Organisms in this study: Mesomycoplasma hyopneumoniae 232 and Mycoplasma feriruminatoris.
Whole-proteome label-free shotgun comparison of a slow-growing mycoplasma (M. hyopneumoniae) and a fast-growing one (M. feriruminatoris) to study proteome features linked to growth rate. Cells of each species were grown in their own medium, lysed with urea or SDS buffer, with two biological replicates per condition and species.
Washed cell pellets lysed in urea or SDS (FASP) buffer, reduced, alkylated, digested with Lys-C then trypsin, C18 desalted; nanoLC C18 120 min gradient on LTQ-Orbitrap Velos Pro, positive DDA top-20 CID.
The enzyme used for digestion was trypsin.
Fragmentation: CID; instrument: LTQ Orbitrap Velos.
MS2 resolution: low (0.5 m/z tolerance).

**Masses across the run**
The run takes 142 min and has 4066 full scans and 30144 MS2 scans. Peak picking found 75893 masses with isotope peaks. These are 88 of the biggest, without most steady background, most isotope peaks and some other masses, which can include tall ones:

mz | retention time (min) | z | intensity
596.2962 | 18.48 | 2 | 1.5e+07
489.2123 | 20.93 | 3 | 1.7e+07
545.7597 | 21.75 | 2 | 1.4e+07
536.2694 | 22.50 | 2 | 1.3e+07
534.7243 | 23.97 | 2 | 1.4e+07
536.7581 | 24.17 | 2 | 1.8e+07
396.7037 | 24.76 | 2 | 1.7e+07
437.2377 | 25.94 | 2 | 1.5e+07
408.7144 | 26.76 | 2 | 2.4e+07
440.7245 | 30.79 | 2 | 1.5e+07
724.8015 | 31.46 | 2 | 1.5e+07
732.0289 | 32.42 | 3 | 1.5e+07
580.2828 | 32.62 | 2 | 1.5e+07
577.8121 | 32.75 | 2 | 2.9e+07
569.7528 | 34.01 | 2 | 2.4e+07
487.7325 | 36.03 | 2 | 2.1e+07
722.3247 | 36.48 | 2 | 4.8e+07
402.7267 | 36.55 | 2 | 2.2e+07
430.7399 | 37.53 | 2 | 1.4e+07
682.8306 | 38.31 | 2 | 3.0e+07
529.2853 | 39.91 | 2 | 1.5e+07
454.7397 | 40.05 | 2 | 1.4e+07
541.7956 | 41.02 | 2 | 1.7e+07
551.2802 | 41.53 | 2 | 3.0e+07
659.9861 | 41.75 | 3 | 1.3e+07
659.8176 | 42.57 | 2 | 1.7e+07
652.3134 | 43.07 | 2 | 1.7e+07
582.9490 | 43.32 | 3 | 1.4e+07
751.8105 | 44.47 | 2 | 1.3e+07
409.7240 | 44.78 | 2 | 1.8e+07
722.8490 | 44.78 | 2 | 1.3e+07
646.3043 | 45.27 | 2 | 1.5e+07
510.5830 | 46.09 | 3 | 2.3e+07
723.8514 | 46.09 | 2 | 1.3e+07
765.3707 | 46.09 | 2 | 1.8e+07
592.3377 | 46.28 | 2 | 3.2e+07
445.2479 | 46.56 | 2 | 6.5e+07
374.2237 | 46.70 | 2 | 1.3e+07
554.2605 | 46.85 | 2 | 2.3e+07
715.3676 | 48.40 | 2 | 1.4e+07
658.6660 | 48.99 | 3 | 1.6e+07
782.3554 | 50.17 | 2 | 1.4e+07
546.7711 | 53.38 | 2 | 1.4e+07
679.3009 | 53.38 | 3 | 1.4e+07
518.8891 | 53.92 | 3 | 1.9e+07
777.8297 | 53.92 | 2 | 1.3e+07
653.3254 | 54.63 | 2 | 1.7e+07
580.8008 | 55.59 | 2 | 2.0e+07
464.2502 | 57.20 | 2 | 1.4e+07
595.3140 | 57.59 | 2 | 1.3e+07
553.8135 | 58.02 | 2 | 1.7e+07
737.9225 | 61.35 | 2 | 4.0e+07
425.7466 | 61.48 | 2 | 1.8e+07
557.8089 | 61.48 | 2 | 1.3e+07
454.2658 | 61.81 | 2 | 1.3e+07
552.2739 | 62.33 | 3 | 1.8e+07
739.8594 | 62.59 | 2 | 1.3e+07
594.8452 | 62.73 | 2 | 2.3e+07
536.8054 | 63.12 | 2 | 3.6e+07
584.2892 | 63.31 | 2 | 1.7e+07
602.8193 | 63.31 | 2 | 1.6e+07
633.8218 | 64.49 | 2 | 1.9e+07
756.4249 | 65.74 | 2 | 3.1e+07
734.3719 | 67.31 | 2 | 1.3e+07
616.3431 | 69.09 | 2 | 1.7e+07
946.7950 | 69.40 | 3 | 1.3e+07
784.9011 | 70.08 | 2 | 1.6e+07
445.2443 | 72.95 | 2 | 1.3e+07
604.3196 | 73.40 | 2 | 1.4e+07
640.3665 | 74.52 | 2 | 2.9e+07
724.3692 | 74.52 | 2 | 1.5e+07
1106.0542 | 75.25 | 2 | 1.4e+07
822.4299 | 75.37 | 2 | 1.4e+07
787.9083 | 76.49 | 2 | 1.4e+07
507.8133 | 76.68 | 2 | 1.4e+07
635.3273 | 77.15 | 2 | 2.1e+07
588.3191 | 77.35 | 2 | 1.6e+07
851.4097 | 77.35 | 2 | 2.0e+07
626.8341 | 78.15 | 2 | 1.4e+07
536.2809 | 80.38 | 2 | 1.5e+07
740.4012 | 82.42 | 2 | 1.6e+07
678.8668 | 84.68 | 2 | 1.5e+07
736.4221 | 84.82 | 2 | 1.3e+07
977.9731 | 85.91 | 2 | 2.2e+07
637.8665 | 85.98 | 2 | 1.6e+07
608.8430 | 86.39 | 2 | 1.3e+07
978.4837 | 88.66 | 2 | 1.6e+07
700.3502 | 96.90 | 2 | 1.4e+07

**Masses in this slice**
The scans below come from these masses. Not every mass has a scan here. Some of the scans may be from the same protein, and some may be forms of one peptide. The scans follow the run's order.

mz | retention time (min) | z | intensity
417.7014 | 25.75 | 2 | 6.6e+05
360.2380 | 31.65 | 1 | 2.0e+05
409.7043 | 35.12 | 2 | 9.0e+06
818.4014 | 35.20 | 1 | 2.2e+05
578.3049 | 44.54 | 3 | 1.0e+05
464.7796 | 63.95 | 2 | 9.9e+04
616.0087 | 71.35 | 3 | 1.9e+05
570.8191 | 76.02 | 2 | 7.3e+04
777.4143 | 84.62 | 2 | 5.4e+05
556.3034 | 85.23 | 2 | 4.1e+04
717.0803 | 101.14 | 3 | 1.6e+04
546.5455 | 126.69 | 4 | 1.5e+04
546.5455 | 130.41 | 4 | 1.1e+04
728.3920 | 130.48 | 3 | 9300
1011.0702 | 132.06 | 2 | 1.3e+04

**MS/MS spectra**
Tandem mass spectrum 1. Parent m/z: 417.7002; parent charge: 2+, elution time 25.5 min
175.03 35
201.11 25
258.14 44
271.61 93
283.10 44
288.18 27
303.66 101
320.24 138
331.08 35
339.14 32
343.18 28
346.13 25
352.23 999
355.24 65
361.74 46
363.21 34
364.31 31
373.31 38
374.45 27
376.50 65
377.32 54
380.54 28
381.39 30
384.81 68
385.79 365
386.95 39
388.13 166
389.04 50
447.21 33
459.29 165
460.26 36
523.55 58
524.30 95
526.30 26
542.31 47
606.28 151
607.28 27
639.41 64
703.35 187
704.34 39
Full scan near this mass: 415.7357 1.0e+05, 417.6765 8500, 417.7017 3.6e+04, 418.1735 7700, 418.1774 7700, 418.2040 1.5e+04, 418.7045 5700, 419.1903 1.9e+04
Best hit: MPM[Oxidation]AGGVR
Certainty: 0.98
Source protein: Pyruvate dehydrogenase (Lipoamide) e1-beta chain (pdhB, Q601D8, Mesomycoplasma hyopneumoniae)
What each peak is:
- 175.03: y1+
- 201.11: a2+
- 303.66: y6++
- 352.23: y7++
- 388.13: y4+
- 389.04: y4+ 13C
- 447.21: b4+
- 459.29: y5+
- 460.26: y5+ 13C
- 606.28: y6+
- 607.28: y6+ 13C
- 703.35: y7+
- 704.34: y7+ 13C

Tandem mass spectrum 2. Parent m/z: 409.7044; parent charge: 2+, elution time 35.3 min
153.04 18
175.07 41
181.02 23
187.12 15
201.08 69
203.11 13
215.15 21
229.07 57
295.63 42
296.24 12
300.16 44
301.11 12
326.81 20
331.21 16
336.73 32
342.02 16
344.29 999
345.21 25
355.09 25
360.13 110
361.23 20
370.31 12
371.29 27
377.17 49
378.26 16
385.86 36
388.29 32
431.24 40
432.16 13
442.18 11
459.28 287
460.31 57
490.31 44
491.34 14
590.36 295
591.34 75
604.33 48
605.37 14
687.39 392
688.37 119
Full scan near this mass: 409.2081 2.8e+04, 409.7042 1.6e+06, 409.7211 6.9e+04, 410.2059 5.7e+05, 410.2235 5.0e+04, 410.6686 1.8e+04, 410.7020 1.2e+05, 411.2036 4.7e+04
Compared with scan 1, this peptide measures about 15.99 Da lighter. Shared peaks include that scan's y1+, y4+ and y5+. Shifted by that mass, divided by the ion's charge: scan 1's b4+ to 431.24, y6+ to 590.36, y7+ to 687.39, y7++ to 344.29.
Best hit: MPMAGGVR
Certainty: 0.99
Source protein: Pyruvate dehydrogenase (Lipoamide) e1-beta chain (pdhB, Q601D8, Mesomycoplasma hyopneumoniae)
What each peak is:
- 175.07: y1+
- 201.08: a2+
- 229.07: b2+
- 331.21: y3+
- 344.29: y7++
- 360.13: b3+
- 361.23: b3+ 13C
- 371.29: y4-NH3+
- 388.29: y4+
- 431.24: b4+
- 432.16: b4+ 13C
- 459.28: y5+
- 590.36: y6+
- 591.34: y6+ 13C
- 687.39: y7+
- 688.37: y7+ 13C

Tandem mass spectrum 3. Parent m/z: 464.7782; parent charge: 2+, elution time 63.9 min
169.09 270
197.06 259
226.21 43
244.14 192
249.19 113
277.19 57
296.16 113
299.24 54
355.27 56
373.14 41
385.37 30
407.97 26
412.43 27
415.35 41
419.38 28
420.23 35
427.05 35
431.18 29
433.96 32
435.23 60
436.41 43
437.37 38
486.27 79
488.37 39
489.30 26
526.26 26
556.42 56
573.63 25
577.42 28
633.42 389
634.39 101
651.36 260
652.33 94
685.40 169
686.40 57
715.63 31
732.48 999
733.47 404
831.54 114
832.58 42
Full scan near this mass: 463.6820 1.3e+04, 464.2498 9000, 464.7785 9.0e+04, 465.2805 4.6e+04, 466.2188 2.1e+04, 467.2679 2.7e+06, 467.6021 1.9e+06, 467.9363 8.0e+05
Best hit: PVVFLEPK
Certainty: 0.99
Source protein: Pyruvate dehydrogenase (Lipoamide) e1-beta chain (pdhB, Q601D8, Mesomycoplasma hyopneumoniae)
What each peak is:
- 169.09: a2+
- 197.06: b2+
- 226.21: y2-H2O+
- 244.14: y2+
- 296.16: b3+
- 355.27: y3-H2O+
- 373.14: y3+
- 415.35: a4+
- 486.27: y4+
- 556.42: b5+
- 633.42: y5+
- 634.39: y5+ 13C
- 685.40: b6+
- 686.40: b6+ 13C
- 732.48: y6+
- 733.47: y6+ 13C
- 831.54: y7+
- 832.58: y7+ 13C

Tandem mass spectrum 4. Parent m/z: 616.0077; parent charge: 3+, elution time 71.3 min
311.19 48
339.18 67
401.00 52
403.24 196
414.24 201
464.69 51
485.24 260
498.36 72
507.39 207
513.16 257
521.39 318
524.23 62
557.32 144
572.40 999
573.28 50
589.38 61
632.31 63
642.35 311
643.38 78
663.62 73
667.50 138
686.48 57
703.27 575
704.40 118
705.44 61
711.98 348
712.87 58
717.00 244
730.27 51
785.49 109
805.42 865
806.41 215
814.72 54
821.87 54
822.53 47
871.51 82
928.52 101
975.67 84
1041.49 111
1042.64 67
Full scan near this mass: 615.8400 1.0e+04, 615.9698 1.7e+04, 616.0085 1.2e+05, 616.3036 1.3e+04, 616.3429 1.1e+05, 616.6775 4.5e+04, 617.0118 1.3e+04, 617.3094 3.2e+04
Best hit: AFKQEVPAGIYEVPIGK
Certainty: 0.99
Source protein: Pyruvate dehydrogenase (Lipoamide) e1-beta chain (pdhB, Q601D8, Mesomycoplasma hyopneumoniae)
What each peak is:
- 403.24: y7++
- 414.24: y4+
- 464.69: b9++
- 513.16: y5+
- 521.39: b10++
- 572.40: y11++
- 642.35: y6+
- 643.38: y6+ 13C
- 667.50: b12++
- 703.27: b6+
- 704.40: b6+ 13C
- 717.00: b13++
- 805.42: y7+
- 806.41: y7+ 13C
- 814.72: y15++
- 821.87: b15++
- 871.51: b8+
- 928.52: b9+
- 975.67: y9+
- 1041.49: b10+
- 1042.64: b10+ 13C

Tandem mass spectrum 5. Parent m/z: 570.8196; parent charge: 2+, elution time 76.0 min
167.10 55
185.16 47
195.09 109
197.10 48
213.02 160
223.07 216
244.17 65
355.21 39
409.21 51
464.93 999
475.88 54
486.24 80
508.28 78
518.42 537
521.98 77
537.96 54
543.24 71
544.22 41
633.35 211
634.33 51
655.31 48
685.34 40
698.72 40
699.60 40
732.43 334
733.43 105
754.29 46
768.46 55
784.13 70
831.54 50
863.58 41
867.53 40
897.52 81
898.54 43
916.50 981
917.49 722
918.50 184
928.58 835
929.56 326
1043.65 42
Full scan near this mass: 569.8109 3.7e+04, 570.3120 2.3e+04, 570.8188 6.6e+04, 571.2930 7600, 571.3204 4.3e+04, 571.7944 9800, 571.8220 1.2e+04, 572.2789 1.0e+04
Relative to scan 3, this peptide measures about 212.08 Da heavier. Recurring here: scan 3's y2+, y4+, y5+, y6+ and y7+. Moved by the same mass: scan 3's b2+ to 409.21 (b4+ here), b3+ to 508.28 (b5+ here), b5+ to 768.46 (b7+ here), b6+ to 897.52 (b8+ here).
Best hit: PDPVVFLEPK
Certainty: 0.99
Source protein: Pyruvate dehydrogenase (Lipoamide) e1-beta chain (pdhB, Q601D8, Mesomycoplasma hyopneumoniae)
What each peak is:
- 185.16: a2+
- 195.09: b2-H2O+
- 213.02: b2+
- 244.17: y2+
- 355.21: y3-H2O+
- 409.21: b4+
- 464.93: y8++
- 486.24: y4+
- 508.28: b5+
- 633.35: y5+
- 634.33: y5+ 13C
- 655.31: b6+
- 732.43: y6+
- 733.43: y6+ 13C
- 768.46: b7+
- 831.54: y7+
- 897.52: b8+
- 898.54: b8+ 13C
- 928.58: y8+
- 929.56: y8+ 13C
- 1043.65: y9+

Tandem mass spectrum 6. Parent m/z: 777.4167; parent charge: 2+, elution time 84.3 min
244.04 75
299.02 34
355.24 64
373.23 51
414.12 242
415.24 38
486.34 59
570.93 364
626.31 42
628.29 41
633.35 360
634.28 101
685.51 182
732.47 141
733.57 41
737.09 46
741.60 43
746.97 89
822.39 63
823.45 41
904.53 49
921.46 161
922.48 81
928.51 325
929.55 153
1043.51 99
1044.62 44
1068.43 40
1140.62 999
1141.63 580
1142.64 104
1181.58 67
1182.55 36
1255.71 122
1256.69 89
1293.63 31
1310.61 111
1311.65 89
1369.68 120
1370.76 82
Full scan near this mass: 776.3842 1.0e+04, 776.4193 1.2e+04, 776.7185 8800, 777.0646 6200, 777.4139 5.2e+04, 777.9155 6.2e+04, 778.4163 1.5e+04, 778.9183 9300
Compared with scan 5, this peptide measures about 413.19 Da heavier. The peaks in common include scan 5's y2+, y4+, y5+, y6+, y8+ and y9+. Moved by the same mass: scan 5's b2+ to 626.31 (b6+ here), b4+ to 822.39 (b8+ here), b5+ to 921.46 (b9+ here), b6+ to 1068.43 (b10+ here), b7+ to 1181.58 (b11+ here).
Best hit: AINDPDPVVFLEPK
Certainty: 0.99
Source protein: Pyruvate dehydrogenase (Lipoamide) e1-beta chain (pdhB, Q601D8, Mesomycoplasma hyopneumoniae)
What each peak is:
- 244.04: y2+
- 299.02: b3+
- 355.24: y3-H2O+
- 373.23: y3+
- 414.12: b4+
- 415.24: b4+ 13C
- 486.34: y4+
- 570.93: y10++
- 626.31: b6+
- 628.29: y11++
- 633.35: y5+
- 634.28: y5+ 13C
- 685.51: y12++
- 732.47: y6+
- 733.57: y6+ 13C
- 822.39: b8+
- 823.45: b8+ 13C
- 904.53: b9-NH3+
- 921.46: b9+
- 922.48: b9+ 13C
- 928.51: y8+
- 929.55: y8+ 13C
- 1043.51: y9+
- 1044.62: y9+ 13C
- 1068.43: b10+
- 1140.62: y10+
- 1141.63: y10+ 13C
- 1181.58: b11+
- 1182.55: b11+ 13C
- 1255.71: y11+
- 1256.69: y11+ 13C
- 1293.63: b12-NH3+
- 1310.61: b12+
- 1311.65: b12+ 13C
- 1369.68: y12+
- 1370.76: y12+ 13C

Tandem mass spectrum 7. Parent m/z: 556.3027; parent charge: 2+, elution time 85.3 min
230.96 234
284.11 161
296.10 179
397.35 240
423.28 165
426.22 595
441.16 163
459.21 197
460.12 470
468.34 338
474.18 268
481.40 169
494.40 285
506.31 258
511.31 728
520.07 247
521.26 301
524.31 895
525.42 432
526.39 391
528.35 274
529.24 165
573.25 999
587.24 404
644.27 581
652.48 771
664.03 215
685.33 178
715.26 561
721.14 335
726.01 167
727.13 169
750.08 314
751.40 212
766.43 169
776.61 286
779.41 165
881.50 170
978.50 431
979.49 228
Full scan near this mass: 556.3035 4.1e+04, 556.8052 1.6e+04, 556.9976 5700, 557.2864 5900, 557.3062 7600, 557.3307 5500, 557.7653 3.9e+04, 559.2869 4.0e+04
Best hit: GLLIAAINDPD
Certainty: 0.99
Source protein: Pyruvate dehydrogenase (Lipoamide) e1-beta chain (pdhB, Q601D8, Mesomycoplasma hyopneumoniae)
What each peak is:
- 230.96: y2+
- 284.11: b3+
- 397.35: b4+
- 460.12: y4+
- 468.34: b5+
- 573.25: y5+
- 644.27: y6+
- 652.48: b7+
- 715.26: y7+
- 766.43: b8+
- 881.50: b9+
- 978.50: b10+
- 979.49: b10+ 13C

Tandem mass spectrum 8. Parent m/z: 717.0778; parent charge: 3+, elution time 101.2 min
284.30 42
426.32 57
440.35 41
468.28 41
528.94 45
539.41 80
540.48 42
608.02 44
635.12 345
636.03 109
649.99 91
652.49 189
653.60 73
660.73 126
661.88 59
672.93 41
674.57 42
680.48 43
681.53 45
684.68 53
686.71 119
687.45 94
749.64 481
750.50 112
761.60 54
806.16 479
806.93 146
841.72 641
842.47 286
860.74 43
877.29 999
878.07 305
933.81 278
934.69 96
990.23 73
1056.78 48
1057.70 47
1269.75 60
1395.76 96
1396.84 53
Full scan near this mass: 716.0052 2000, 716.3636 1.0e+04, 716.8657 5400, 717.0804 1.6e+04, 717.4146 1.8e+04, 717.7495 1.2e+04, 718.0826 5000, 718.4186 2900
Relative to scan 7, this peptide measures about 1037.62 Da heavier. Recurring here: scan 7's b3+, b5+ and b7+.
Best hit: GLLIAAINDPDPVVFLEPKK
Certainty: 0.99
Source protein: Pyruvate dehydrogenase (Lipoamide) e1-beta chain (pdhB, Q601D8, Mesomycoplasma hyopneumoniae)
What each peak is:
- 284.30: b3+
- 440.35: a5+
- 468.28: b5+
- 528.94: y9++
- 539.41: b6+
- 635.12: y11++
- 652.49: b7+
- 653.60: b7+ 13C
- 660.73: y18+++
- 749.64: y13++
- 761.60: y6+
- 806.16: y14++
- 841.72: y15++
- 860.74: y7+
- 877.29: y16++
- 933.81: y17++
- 990.23: y18++
- 1056.78: y9+

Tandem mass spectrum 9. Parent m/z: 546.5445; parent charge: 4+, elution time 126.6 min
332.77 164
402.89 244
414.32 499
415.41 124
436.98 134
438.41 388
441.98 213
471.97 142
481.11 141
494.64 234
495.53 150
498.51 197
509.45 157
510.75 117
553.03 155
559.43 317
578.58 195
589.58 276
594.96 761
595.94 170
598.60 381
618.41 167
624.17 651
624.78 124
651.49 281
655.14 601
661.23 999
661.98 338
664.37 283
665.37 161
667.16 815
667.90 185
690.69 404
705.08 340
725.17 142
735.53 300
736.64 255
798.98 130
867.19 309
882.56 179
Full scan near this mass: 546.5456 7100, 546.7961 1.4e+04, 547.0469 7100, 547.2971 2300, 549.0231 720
Best hit: ALEHHSEAIEALFAHIPGLK
Certainty: 0.99
Source protein: Pyruvate dehydrogenase (Lipoamide) e1-beta chain (pdhB, Q601D8, Mesomycoplasma hyopneumoniae)
What each peak is:
- 332.77: y6++
- 402.89: b7++
- 414.32: y4+
- 415.41: y4+ 13C
- 438.41: b8++
- 441.98: y8++
- 498.51: y9++
- 509.45: y5-H2O+
- 559.43: b10++
- 578.58: y16+++
- 594.96: b11++
- 598.60: y11++
- 624.17: y17+++
- 651.49: b12++
- 655.14: y12++
- 664.37: y6+
- 665.37: y6+ 13C
- 667.16: y18+++
- 690.69: y13++
- 705.08: y19+++
- 725.17: b13++
- 735.53: y7+
- 867.19: y16++
- 882.56: y8+

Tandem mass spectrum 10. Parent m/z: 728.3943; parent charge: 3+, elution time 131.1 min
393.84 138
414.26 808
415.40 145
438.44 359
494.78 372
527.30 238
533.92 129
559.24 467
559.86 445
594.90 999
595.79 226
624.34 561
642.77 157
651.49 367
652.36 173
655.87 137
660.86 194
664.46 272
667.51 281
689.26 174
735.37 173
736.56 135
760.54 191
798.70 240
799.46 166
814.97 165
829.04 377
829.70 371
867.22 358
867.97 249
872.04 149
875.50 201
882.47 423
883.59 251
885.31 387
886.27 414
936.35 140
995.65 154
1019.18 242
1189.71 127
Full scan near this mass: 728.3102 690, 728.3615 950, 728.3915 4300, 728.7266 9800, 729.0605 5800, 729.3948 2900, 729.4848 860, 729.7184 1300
Same neutral mass as scan 9, in a different charge state, but 4 min later. Recurring here: scan 9's b11++, b12++, y4+, y6+, y7+, y8+, y16++ and y17+++.
Best hit: ALEHHSEAIEALFAHIPGLK
Certainty: 0.99
Source protein: Pyruvate dehydrogenase (Lipoamide) e1-beta chain (pdhB, Q601D8, Mesomycoplasma hyopneumoniae)
What each peak is:
- 414.26: y4+
- 415.40: y4+ 13C
- 438.44: b8++
- 494.78: b9++
- 527.30: y5+
- 533.92: y10++
- 559.24: b10++
- 594.90: b11++
- 624.34: y17+++
- 651.49: b12++
- 664.46: y6+
- 735.37: y7+
- 760.54: b14++
- 798.70: y15++
- 829.04: b15++
- 867.22: y16++
- 875.50: b8+
- 882.47: y8+
- 883.59: y8+ 13C
- 885.31: b16++
- 995.65: y9+
- 1019.18: b19++

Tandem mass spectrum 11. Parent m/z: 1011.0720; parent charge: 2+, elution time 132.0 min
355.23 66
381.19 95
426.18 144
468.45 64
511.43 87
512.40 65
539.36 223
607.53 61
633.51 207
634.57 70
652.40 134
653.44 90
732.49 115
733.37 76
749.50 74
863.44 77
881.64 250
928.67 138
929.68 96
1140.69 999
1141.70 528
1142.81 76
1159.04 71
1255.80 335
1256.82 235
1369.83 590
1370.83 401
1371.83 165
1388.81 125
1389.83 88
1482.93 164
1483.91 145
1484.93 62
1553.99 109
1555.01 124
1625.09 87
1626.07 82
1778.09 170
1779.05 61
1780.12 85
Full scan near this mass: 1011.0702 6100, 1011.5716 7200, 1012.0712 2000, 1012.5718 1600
Compared with scan 8, this peptide measures about 128.08 Da lighter. Recurring here: that scan's b5+, b6+ and b7+. Moved by the same mass: that scan's y6+ to 633.51 (y5+ here), y7+ to 732.49 (y6+ here), y9+ to 928.67 (y8+ here).
Best hit: GLLIAAINDPDPVVFLEPK
Certainty: 0.99
Source protein: Pyruvate dehydrogenase (Lipoamide) e1-beta chain (pdhB, Q601D8, Mesomycoplasma hyopneumoniae)
What each peak is:
- 355.23: y3-H2O+
- 468.45: b5+
- 511.43: a6+
- 539.36: b6+
- 633.51: y5+
- 652.40: b7+
- 732.49: y6+
- 749.50: b8-NH3+
- 881.64: b9+
- 928.67: y8+
- 929.68: y8+ 13C
- 1140.69: y10+
- 1141.70: y10+ 13C
- 1255.80: y11+
- 1256.82: y11+ 13C
- 1369.83: y12+
- 1370.83: y12+ 13C
- 1388.81: b14+
- 1389.83: b14+ 13C
- 1482.93: y13+
- 1483.91: y13+ 13C
- 1553.99: y14+
- 1555.01: y14+ 13C
- 1625.09: y15+
- 1626.07: y15+ 13C
- 1778.09: b17+
- 1779.05: b17+ 13C

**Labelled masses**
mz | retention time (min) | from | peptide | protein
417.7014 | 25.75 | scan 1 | MPM[Oxidation]AGGVR | pdhB
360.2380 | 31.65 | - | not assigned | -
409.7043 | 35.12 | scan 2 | MPMAGGVR | pdhB
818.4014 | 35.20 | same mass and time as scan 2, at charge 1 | MPMAGGVR | pdhB
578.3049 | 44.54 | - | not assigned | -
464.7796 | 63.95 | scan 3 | PVVFLEPK | pdhB
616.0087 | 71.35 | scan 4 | AFKQEVPAGIYEVPIGK | pdhB
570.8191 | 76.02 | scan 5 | PDPVVFLEPK | pdhB
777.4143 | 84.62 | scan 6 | AINDPDPVVFLEPK | pdhB
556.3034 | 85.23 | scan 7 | GLLIAAINDPD | pdhB
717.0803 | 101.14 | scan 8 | GLLIAAINDPDPVVFLEPKK | pdhB
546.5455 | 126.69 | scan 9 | ALEHHSEAIEALFAHIPGLK | pdhB
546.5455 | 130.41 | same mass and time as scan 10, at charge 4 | ALEHHSEAIEALFAHIPGLK | pdhB
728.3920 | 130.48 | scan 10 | ALEHHSEAIEALFAHIPGLK | pdhB
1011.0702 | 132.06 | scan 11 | GLLIAAINDPDPVVFLEPK | pdhB

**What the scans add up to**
- Scans 1, 2, 3, 4, 5, 6, 7, 8, 9, 10 and 11: 9 peptides of Pyruvate dehydrogenase (Lipoamide) e1-beta chain (pdhB, Q601D8, Mesomycoplasma hyopneumoniae). These scans cover residues 122-149, 161-180 and 184-200 of its 334 residues.